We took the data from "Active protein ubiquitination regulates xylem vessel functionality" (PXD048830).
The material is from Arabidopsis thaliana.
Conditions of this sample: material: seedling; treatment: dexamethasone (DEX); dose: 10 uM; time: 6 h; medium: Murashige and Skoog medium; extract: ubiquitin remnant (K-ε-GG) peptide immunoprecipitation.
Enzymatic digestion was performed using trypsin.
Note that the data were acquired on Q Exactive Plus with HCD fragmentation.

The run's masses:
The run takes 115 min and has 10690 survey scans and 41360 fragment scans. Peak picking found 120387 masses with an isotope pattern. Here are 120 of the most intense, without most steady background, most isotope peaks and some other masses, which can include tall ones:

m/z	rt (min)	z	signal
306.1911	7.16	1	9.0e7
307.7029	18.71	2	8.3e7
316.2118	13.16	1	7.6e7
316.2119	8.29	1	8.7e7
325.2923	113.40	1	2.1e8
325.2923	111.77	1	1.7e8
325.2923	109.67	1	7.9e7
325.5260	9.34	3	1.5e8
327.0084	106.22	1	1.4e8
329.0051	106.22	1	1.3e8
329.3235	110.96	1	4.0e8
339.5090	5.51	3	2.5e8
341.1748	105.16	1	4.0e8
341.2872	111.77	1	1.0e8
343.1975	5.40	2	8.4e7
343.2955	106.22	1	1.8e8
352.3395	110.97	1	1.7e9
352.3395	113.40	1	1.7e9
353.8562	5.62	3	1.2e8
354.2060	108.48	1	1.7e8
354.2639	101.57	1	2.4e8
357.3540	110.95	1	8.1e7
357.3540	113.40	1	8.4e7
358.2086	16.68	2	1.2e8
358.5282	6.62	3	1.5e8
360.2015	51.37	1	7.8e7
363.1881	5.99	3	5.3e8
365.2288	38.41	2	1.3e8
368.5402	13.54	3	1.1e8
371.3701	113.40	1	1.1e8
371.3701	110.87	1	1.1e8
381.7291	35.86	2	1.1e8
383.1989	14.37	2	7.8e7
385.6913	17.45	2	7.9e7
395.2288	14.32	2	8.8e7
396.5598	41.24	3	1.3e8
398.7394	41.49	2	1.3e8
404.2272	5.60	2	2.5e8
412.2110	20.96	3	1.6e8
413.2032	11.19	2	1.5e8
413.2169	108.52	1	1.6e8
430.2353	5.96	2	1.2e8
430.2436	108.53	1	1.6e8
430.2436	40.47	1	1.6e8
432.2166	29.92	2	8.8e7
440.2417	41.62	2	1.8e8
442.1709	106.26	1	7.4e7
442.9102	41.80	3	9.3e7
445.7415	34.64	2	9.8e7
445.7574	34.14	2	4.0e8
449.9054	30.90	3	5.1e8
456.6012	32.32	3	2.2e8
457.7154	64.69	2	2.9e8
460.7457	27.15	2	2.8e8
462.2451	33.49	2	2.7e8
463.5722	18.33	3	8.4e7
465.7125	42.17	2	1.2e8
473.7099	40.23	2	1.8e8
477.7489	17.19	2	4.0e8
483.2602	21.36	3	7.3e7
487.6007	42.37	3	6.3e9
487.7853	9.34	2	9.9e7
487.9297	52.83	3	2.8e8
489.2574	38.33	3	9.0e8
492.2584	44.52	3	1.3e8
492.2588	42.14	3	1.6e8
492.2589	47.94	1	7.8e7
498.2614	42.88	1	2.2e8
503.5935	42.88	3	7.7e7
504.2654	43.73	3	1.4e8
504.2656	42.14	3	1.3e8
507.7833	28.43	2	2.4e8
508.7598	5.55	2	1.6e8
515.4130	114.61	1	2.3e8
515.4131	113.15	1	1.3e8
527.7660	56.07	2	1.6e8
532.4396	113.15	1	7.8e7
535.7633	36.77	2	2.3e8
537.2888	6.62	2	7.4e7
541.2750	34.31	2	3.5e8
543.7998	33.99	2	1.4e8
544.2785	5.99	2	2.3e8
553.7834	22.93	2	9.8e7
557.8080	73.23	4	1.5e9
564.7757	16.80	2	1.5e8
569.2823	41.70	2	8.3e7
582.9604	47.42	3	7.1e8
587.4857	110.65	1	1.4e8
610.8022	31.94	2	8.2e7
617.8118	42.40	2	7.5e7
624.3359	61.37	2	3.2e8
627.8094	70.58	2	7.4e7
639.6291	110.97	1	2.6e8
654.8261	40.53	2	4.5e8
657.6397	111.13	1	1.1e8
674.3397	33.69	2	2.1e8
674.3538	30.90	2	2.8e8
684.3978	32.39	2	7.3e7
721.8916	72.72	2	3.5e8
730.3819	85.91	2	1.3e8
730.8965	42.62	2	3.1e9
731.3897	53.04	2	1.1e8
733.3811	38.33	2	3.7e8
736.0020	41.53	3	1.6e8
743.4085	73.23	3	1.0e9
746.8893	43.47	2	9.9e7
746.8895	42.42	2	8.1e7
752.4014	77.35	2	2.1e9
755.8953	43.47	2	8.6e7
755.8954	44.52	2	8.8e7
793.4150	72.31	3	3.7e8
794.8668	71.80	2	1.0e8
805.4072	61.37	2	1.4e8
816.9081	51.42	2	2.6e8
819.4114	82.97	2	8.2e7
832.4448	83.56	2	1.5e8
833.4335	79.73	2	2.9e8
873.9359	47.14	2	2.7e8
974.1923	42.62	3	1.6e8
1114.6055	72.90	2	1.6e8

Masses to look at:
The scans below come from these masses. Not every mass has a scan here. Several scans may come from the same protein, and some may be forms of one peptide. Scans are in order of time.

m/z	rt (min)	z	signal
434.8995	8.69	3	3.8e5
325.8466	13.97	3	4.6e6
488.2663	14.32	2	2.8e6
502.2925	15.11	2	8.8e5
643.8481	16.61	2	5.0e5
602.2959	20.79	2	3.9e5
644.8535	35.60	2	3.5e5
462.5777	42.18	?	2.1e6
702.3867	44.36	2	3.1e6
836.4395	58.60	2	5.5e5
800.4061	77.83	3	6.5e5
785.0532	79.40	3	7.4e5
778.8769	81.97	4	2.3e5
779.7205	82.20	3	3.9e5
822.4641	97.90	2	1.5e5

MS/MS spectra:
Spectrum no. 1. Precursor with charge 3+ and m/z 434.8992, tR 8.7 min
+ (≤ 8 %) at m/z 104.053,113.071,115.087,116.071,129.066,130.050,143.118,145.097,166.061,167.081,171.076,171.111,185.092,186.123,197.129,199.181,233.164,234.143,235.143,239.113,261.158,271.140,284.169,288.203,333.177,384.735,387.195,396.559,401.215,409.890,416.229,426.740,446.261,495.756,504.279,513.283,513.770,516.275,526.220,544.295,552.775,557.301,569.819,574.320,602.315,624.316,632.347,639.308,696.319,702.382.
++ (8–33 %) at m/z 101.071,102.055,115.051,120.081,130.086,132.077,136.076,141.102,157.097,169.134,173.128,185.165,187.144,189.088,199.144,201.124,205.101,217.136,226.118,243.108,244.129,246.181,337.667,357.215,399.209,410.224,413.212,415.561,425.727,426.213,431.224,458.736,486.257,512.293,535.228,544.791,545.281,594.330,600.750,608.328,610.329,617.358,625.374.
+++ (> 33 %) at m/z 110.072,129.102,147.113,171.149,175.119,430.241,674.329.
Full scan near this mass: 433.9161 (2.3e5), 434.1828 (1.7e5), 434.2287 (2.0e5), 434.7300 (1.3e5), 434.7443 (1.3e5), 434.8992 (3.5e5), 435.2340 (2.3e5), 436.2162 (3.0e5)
Ranking:
1) VVSTK[GG]PM[Oxidation]PGTR: 0.98
Ion assignments: 104.053 -> immonium M, 171.149 -> a2, 175.119 -> y1, 199.144 -> b2, 337.667 -> y6++, 413.212 -> y4-NH3, 426.740 -> y7-CH4SO++, 430.241 -> y4, 458.736 -> y7++, 552.775 -> y9++, 602.315 -> y10++, 610.329 -> y6-CH4SO, 674.329 -> y6

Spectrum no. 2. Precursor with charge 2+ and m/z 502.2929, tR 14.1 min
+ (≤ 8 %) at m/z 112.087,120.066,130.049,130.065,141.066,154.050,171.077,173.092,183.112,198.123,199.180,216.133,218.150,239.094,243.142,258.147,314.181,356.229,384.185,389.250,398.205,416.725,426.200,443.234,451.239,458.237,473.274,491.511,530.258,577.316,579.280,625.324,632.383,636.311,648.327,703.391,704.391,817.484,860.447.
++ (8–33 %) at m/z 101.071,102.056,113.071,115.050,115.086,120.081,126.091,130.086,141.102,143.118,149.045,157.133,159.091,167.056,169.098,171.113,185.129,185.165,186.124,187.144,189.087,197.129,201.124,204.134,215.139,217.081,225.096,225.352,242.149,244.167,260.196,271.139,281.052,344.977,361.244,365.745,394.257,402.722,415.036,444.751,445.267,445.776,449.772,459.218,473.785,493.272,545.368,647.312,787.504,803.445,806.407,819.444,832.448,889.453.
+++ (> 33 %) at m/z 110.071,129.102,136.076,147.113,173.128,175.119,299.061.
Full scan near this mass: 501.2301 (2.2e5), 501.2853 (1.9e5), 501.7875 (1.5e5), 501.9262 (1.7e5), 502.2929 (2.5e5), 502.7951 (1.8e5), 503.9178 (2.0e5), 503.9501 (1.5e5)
Ranking:
1) SEK[GG]AITLK: 0.99
Ion assignments: 102.056 -> immonium E, 129.102 -> y1-H2O, 130.086 -> y1-NH3, 147.113 -> y1, 189.087 -> a2, 217.081 -> b2, 260.196 -> y2, 361.244 -> y3, 394.257 -> y6++, 449.772 -> y7-H2O++, 459.218 -> b3, 530.258 -> b4, 545.368 -> y5, 625.324 -> b5-H2O, 787.504 -> y6

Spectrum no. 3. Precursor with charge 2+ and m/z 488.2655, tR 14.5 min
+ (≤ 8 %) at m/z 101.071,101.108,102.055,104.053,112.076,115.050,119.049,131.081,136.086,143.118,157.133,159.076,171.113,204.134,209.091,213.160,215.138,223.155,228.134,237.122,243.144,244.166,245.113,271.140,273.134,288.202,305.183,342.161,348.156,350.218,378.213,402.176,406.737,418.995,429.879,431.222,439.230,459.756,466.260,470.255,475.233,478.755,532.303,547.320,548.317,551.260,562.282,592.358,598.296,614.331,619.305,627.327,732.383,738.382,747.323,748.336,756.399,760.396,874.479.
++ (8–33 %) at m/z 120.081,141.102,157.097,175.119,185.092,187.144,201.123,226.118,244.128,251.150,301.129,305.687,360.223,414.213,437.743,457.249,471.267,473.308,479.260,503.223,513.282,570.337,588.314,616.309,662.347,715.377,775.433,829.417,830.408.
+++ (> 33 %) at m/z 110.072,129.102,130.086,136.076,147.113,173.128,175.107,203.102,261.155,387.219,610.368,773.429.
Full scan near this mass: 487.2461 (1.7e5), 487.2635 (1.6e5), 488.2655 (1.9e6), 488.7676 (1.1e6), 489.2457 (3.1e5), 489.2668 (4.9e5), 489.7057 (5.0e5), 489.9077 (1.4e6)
Ranking:
1) TTYHLVNK: 0.99
Ion assignments: 101.108 -> immonium K, 110.072 -> immonium H, 129.102 -> y1-H2O, 130.086 -> y1-NH3, 136.076 -> immonium Y, 147.113 -> y1, 175.107 -> a2, 185.092 -> b2-H2O, 203.102 -> b2, 213.160 -> int LV, 223.155 -> int HL-CO, 243.144 -> y2-H2O, 244.128 -> y2-NH3, 251.150 -> int HL, 261.155 -> y2, 273.134 -> int YH-CO, 301.129 -> int YH, 305.687 -> y5++, 348.156 -> b3-H2O, 350.218 -> int HLV, 360.223 -> y3, 387.219 -> y6++, 402.176 -> int TYH, 414.213 -> int YHL, 437.743 -> y7++, 473.308 -> y4, 475.233 -> a4, 479.260 -> precursor-H2O++, 503.223 -> b4, 513.282 -> int YHLV, 588.314 -> a5, 598.296 -> b5-H2O, 610.368 -> y5, 616.309 -> b5, 715.377 -> b6, 756.399 -> y6-NH3, 773.429 -> y6, 829.417 -> b7, 874.479 -> y7

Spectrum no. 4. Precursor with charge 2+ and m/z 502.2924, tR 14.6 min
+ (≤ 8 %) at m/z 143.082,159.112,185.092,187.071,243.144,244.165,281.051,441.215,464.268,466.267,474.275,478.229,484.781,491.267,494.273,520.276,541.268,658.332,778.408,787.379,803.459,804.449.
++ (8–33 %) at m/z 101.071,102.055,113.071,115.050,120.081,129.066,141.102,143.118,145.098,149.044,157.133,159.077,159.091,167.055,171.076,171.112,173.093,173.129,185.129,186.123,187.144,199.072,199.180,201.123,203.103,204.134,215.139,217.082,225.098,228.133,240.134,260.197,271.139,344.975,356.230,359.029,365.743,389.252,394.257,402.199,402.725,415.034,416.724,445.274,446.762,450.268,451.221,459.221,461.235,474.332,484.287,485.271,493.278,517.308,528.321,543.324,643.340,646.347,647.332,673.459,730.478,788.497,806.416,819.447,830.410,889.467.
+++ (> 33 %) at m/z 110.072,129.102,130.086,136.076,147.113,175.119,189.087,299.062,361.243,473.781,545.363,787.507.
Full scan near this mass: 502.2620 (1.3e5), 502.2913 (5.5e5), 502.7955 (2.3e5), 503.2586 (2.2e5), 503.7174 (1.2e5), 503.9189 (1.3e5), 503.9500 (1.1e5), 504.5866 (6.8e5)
Same precursor as scan 2. Shared peaks include that scan's b2, b3, y1, y2, y3, y5, y6 and y6++.
Ranking:
1) SEK[GG]AITLK: 0.99
Ion assignments: 102.055 -> immonium E, 129.102 -> y1-H2O, 130.086 -> y1-NH3, 147.113 -> y1, 189.087 -> a2, 199.072 -> b2-H2O, 217.082 -> b2, 260.197 -> y2, 361.243 -> y3, 394.257 -> y6++, 441.215 -> b3-H2O, 450.268 -> y7-NH3++, 459.221 -> b3, 474.332 -> y4, 545.363 -> y5, 643.340 -> b5, 787.507 -> y6

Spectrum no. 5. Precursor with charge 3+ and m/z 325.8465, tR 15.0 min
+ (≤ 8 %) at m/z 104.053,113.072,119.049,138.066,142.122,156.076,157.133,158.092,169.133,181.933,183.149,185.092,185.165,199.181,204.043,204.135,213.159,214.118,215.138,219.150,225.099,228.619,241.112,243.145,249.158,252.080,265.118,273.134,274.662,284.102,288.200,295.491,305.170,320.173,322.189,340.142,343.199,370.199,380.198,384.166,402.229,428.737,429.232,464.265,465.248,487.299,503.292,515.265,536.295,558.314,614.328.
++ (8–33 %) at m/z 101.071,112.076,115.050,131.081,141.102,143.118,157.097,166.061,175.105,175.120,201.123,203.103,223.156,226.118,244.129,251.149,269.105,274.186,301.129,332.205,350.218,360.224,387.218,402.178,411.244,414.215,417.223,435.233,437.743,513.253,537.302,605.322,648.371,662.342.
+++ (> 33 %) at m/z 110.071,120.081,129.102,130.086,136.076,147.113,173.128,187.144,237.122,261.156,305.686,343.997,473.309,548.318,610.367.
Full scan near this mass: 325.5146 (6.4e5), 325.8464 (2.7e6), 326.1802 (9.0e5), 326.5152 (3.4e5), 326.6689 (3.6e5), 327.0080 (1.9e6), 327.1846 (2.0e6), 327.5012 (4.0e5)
The same neutral mass as scan 3, in a different charge state. Shared peaks include scan 3's y1, y2, y3, y4, y5, y5++, y6++ and y7++.
Ranking:
1) TTYHLVNK: 0.99
Ion assignments: 110.071 -> immonium H, 129.102 -> y1-H2O, 130.086 -> y1-NH3, 131.081 -> y2++, 136.076 -> immonium Y, 147.113 -> y1, 175.105 -> a2, 185.092 -> b2-H2O, 203.103 -> b2, 243.145 -> y2-H2O, 244.129 -> y2-NH3, 261.156 -> y2, 305.686 -> y5++, 320.173 -> precursor-NH3+++, 343.199 -> y3-NH3, 350.218 -> int HLV, 360.224 -> y3, 384.166 -> int TYH-H2O, 387.218 -> y6++, 402.178 -> int TYH, 414.215 -> int YHL, 428.737 -> y7-H2O++, 429.232 -> y7-NH3++, 437.743 -> y7++, 473.309 -> y4, 610.367 -> y5

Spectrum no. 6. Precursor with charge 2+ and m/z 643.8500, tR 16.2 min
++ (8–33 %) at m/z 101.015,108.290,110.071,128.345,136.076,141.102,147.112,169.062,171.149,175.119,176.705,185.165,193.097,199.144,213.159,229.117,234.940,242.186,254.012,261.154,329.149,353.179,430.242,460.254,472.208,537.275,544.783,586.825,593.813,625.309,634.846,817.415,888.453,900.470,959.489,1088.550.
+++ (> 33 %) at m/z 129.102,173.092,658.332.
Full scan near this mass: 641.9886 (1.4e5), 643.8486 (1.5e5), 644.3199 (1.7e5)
Compared with scan 1, this peptide measures about 15.99 Da lighter. The peaks in common include scan 1's b2, y1 and y4. Shifted by that mass, divided by the ion's charge: that scan's y6 to 658.332, y9++ to 544.783.
Ranking:
1) VVSTK[GG]PMPGTR: 0.95
Ion assignments: 171.149 -> a2, 175.119 -> y1, 199.144 -> b2, 430.242 -> y4, 544.783 -> y9++, 634.846 -> precursor-H2O++, 658.332 -> y6, 900.470 -> y7, 1088.550 -> y9

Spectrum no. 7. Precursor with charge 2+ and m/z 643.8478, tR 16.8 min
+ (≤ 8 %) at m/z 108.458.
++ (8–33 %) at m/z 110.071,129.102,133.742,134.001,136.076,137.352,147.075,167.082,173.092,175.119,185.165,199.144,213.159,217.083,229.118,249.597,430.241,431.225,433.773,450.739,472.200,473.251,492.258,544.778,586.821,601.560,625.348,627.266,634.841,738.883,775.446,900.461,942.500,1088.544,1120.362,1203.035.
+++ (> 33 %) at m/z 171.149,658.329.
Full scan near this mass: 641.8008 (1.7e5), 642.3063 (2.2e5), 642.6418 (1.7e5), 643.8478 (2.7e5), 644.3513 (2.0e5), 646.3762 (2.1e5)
The same precursor as scan 6. The peaks in common include that scan's b2, y1, y4, y6, y7, y9 and y9++.
Ranking:
1) VVSTK[GG]PMPGTR: 0.99
Ion assignments: 171.149 -> a2, 175.119 -> y1, 199.144 -> b2, 430.241 -> y4, 431.225 -> int STK[GG], 450.739 -> y7++, 492.258 -> y8-H2O++, 544.778 -> y9++, 634.841 -> precursor-H2O++, 658.329 -> y6, 900.461 -> y7, 1088.544 -> y9

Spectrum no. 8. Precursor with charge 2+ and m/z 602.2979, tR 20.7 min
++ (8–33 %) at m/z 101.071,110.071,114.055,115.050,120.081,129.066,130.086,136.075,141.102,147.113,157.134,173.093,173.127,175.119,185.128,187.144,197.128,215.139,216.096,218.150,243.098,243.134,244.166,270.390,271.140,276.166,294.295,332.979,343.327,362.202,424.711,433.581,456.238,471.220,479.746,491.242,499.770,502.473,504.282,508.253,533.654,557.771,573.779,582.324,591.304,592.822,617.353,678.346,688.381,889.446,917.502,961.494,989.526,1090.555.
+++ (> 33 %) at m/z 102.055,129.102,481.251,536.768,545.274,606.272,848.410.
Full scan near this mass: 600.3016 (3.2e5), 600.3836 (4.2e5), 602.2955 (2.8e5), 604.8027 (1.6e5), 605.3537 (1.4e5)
Ranking:
1) [Acetyl]-AEIK[GG]DEGSAK: 0.99
Ion assignments: 102.055 -> immonium E, 114.055 -> b1, 129.102 -> y1-H2O, 130.086 -> y1-NH3, 147.113 -> y1, 216.096 -> int GSA, 218.150 -> y2, 243.098 -> b2, 362.202 -> y4, 424.711 -> y7++, 481.251 -> y8++, 491.242 -> y5, 536.768 -> y9-H2O++, 606.272 -> y6, 848.410 -> y7, 961.494 -> y8

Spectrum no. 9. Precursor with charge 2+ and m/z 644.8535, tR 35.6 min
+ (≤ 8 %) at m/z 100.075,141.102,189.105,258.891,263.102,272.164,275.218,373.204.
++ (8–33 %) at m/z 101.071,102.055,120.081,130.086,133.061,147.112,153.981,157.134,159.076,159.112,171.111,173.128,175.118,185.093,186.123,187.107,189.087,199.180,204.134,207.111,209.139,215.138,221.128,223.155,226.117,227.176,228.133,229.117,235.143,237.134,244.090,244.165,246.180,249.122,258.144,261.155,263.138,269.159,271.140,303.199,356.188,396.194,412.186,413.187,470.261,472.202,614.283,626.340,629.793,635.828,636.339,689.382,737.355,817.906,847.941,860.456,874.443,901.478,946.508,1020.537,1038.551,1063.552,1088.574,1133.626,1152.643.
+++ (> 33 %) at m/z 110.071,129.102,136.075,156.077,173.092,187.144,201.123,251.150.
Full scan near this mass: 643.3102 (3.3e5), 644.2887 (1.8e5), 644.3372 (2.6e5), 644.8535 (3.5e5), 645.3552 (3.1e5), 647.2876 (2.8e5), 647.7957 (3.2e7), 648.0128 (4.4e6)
Ranking: not identified

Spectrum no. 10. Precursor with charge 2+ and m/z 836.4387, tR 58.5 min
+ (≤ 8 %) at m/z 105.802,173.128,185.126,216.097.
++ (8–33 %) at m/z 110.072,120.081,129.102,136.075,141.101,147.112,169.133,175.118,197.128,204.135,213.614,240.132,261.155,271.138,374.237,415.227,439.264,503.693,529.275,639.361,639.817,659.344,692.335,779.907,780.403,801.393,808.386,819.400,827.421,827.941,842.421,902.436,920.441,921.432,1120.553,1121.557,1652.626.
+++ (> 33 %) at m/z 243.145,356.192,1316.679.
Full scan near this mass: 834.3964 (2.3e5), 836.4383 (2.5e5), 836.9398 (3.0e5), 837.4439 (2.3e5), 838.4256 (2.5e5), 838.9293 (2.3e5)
Ranking:
1) [Acetyl]-AK[GG]PVSIEVYNPNGK: 0.99
Ion assignments: 129.102 -> y1-H2O, 136.075 -> immonium Y, 147.112 -> y1, 169.133 -> int PV-CO, 197.128 -> int PV, 204.135 -> y2, 356.192 -> b2, 415.227 -> y4, 439.264 -> int K[GG]PV, 529.275 -> y5, 692.335 -> y6, 779.907 -> y13++, 780.403 -> y13++ isotope, 827.421 -> precursor-H2O++, 902.436 -> y8-H2O, 920.441 -> y8, 1120.553 -> y10, 1121.557 -> y10 isotope, 1316.679 -> y12

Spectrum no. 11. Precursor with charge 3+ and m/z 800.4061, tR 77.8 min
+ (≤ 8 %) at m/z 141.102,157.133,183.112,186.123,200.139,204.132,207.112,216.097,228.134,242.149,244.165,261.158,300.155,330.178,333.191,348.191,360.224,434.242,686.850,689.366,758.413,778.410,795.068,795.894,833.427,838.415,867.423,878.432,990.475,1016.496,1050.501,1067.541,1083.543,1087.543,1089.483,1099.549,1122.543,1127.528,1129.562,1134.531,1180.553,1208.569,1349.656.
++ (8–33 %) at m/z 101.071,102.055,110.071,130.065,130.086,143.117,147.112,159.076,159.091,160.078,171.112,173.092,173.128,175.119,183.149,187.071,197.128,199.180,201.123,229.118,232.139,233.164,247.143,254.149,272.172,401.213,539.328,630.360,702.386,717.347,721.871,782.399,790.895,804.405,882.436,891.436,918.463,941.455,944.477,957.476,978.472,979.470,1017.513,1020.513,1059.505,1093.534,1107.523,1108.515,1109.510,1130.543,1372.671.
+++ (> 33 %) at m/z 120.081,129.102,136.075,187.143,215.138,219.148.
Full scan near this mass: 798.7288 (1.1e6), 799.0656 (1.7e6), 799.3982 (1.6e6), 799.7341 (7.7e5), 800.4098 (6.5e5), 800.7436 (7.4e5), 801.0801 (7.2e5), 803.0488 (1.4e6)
Ranking:
1) FVTAYGQFLK[GG]AN[Deamidated]GEQPVTWK: 0.90
Ion assignments: 101.071 -> immonium Q, 102.055 -> immonium E, 120.081 -> immonium F, 129.102 -> y1-H2O, 130.086 -> y1-NH3, 136.075 -> immonium Y, 147.112 -> y1, 159.091 -> immonium W, 219.148 -> a2, 247.143 -> b2, 330.178 -> b3-H2O, 333.191 -> y2, 348.191 -> b3, 401.213 -> b4-H2O, 434.242 -> y3, 630.360 -> y5, 686.850 -> y11++, 758.413 -> y6, 944.477 -> y8, 1017.513 -> y17-H2O++, 1059.505 -> y9, 1130.543 -> y10, 1372.671 -> y11

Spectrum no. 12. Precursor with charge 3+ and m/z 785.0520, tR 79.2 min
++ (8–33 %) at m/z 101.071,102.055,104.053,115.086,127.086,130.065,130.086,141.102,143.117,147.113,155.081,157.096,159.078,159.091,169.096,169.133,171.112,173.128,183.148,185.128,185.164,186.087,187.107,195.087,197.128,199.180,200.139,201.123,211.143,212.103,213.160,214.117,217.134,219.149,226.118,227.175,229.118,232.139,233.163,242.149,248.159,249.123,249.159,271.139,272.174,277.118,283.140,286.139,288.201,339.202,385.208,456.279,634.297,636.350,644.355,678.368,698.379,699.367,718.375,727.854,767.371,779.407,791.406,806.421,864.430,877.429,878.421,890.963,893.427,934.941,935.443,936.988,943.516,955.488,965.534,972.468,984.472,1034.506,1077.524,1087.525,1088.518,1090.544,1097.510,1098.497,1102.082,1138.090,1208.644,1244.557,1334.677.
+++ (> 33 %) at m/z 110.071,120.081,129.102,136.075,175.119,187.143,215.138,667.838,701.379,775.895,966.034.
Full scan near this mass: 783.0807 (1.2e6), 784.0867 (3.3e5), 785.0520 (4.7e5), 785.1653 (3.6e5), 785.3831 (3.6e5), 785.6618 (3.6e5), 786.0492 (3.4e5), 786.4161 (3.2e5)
Ranking:
1) VGLDVFEEEPFM[Oxidation]K[GG]PGLADTK with an M+1 precursor: 0.90
Ion assignments: 102.055 -> immonium E, 104.053 -> immonium M, 120.081 -> immonium F, 129.102 -> a2, 130.086 -> y1-NH3, 147.113 -> y1, 157.096 -> b2, 242.149 -> int GLA, 248.159 -> y2, 286.139 -> int GLD, 339.202 -> int PGLA, 385.208 -> b4, 634.297 -> int PFM[Oxidation]K[GG], 667.838 -> y11++, 701.379 -> y7, 934.941 -> y15++, 935.443 -> y15++ isotope, 943.516 -> y8, 984.472 -> y16++, 1090.544 -> y9, 1097.510 -> b10-H2O, 1334.677 -> y11

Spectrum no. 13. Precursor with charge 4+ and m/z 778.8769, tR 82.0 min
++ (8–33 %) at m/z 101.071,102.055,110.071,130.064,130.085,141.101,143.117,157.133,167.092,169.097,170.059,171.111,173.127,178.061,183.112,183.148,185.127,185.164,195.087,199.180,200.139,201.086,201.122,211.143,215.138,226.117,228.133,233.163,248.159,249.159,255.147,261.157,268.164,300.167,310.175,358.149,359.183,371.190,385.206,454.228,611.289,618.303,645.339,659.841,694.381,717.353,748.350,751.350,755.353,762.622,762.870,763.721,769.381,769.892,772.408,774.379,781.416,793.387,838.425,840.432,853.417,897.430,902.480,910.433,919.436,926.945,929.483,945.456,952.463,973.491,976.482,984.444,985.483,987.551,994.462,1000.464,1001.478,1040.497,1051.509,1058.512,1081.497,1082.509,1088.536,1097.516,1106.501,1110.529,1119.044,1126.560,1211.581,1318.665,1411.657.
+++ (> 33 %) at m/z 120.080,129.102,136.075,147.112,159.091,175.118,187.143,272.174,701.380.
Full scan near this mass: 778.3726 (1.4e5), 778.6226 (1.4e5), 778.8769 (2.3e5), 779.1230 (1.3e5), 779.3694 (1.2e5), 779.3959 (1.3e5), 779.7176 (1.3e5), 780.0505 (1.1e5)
Ranking:
1) EN[Deamidated]PMFRVGLDVFEEEPFMK[GG]PGLADTK with an M+1 precursor: 0.65
2) ENPMFRVGLDVFEEEPFMK[GG]PGLADTK with an M+2 precursor: 0.10
Ion assignments under the best match: 102.055 -> a1, 120.080 -> immonium F, 129.102 -> y1-H2O, 130.085 -> y1-NH3, 147.112 -> y1, 248.159 -> y2, 268.164 -> int PGL, 385.206 -> int VGLD, 454.228 -> int PGLAD, 618.303 -> y15+++, 659.841 -> y11++, 701.380 -> y7, 774.379 -> precursor-NH3++++, 853.417 -> y14++, 926.945 -> y15++, 976.482 -> y16++, 1110.529 -> y19-NH3++, 1119.044 -> y19++, 1318.665 -> y11

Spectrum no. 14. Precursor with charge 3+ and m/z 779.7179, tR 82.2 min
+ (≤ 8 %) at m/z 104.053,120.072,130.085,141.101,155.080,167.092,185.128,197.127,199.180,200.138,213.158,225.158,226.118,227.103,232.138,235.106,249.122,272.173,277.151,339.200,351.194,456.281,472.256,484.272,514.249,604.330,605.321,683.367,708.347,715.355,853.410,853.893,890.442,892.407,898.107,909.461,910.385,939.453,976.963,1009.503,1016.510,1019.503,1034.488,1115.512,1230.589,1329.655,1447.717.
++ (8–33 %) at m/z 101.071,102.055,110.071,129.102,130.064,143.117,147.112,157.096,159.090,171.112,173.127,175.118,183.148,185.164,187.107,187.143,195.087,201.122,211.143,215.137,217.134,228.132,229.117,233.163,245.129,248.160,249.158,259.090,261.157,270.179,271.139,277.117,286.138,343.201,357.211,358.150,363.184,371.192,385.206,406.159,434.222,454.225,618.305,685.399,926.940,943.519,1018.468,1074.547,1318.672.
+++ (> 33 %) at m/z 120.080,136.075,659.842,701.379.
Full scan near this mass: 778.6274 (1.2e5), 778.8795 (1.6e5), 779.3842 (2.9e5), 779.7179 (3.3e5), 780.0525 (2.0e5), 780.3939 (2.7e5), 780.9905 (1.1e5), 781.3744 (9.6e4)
Ranking:
1) VGLDVFEEEPFMK[GG]PGLADTK with an M+1 precursor: 0.99
Ion assignments: 102.055 -> immonium E, 104.053 -> immonium M, 120.080 -> immonium F, 129.102 -> a2, 130.085 -> y1-NH3, 143.117 -> int GL-CO, 147.112 -> y1, 155.080 -> int PG, 157.096 -> b2, 171.112 -> int GL, 185.128 -> int LA, 201.122 -> int LD-CO, 217.134 -> int PF-CO, 227.103 -> int EP, 229.117 -> int LD, 245.129 -> int PF, 248.160 -> y2, 249.122 -> int FE-CO, 259.090 -> int EE, 270.179 -> b3, 277.117 -> int FE, 286.138 -> int GLD, 339.200 -> int PGLA, 351.194 -> y7++, 357.211 -> a4, 363.184 -> y3, 385.206 -> b4, 406.159 -> int FEE, 434.222 -> y4, 454.225 -> int PGLAD, 456.281 -> a5, 472.256 -> y8++, 484.272 -> b5, 604.330 -> y6, 618.305 -> int PFMK[GG], 659.842 -> y11++, 683.367 -> y7-H2O, 701.379 -> y7, 715.355 -> y12-H2O++, 853.410 -> y14++, 926.940 -> y15++, 943.519 -> y8, 1018.468 -> b9, 1074.547 -> y9, 1115.512 -> b10, 1318.672 -> y11, 1447.717 -> y12

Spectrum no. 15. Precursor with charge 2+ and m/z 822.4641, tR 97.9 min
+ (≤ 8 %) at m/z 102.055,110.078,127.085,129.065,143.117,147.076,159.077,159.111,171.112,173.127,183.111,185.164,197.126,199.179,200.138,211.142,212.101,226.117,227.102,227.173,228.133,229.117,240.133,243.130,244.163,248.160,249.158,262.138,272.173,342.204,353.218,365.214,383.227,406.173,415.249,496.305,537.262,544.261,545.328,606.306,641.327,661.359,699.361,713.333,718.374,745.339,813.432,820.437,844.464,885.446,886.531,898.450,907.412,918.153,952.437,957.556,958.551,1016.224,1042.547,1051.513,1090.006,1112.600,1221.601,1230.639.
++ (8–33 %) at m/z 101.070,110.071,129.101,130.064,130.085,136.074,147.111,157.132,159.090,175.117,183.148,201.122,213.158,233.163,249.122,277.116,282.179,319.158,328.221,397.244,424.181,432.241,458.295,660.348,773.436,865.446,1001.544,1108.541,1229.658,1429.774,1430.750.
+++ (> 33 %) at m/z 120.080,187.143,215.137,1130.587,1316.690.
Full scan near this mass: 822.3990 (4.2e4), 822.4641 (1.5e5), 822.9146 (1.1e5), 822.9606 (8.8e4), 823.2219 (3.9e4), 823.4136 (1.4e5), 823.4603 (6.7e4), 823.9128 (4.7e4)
Ranking:
1) TILSVEDIIDLIGDK: 0.90
Ion assignments: 102.055 -> immonium E, 129.101 -> y1-H2O, 130.085 -> y1-NH3, 143.117 -> int IG-CO, 147.111 -> y1, 171.112 -> int IG, 173.127 -> int LS-CO, 183.111 -> int LS-H2O, 187.143 -> a2, 197.126 -> b2-H2O, 199.179 -> int IL-CO, 201.122 -> int LS, 215.137 -> b2, 227.173 -> int IL, 229.117 -> int VE, 262.138 -> y2, 319.158 -> y3, 328.221 -> b3, 397.244 -> b4-H2O, 415.249 -> b4, 432.241 -> y4, 496.305 -> b5-H2O, 545.328 -> y5, 660.348 -> y6, 773.436 -> y7, 886.531 -> y8, 1001.544 -> y9, 1130.587 -> y10, 1229.658 -> y11, 1316.690 -> y12, 1429.774 -> y13
Probably mixed in: EFFLGWFMEPLTK/2 at m/z 822.91, with 248.160 -> y2, 277.116 -> b2, 424.181 -> b3, 458.295 -> y4, 718.374 -> y6, 865.446 -> y7, 1108.541 -> y9

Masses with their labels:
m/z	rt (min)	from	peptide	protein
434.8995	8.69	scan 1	VVSTK[GG]PM[Oxidation]PGTR	HPR
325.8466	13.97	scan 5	TTYHLVNK	HPR
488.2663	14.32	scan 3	TTYHLVNK	HPR
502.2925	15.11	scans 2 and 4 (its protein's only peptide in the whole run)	SEK[GG]AITLK	Pyruvate kinase (Q94KE3) (rests on one peptide)
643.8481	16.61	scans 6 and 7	VVSTK[GG]PMPGTR	HPR
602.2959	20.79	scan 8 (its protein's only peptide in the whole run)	[Acetyl]-AEIK[GG]DEGSAK	PPA2 (rests on one peptide)
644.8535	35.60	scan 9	no label	-
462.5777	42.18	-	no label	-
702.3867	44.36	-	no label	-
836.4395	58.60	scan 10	[Acetyl]-AK[GG]PVSIEVYNPNGK	HPR
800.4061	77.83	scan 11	FVTAYGQFLK[GG]AN[Deamidated]GEQPVTWK	HPR
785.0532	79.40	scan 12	VGLDVFEEEPFM[Oxidation]K[GG]PGLADTK with an M+1 precursor	HPR
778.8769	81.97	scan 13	EN[Deamidated]PMFRVGLDVFEEEPFMK[GG]PGLADTK with an M+1 precursor (uncertain)	HPR, if the peptide is right
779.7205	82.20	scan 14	VGLDVFEEEPFMK[GG]PGLADTK with an M+1 precursor	HPR
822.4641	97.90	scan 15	TILSVEDIIDLIGDK	HPR

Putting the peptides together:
- Scans 1, 3, 5, 6, 7, 10, 11, 12, 14 and 15: 6 peptides of Glycerate dehydrogenase HPR, peroxisomal (HPR, Q9C9W5). These scans cover residues 2-15, 18-28, 48-62, 206-225, 249-256 and 294-313 of its 386 residues. Scan 13 may belong here too.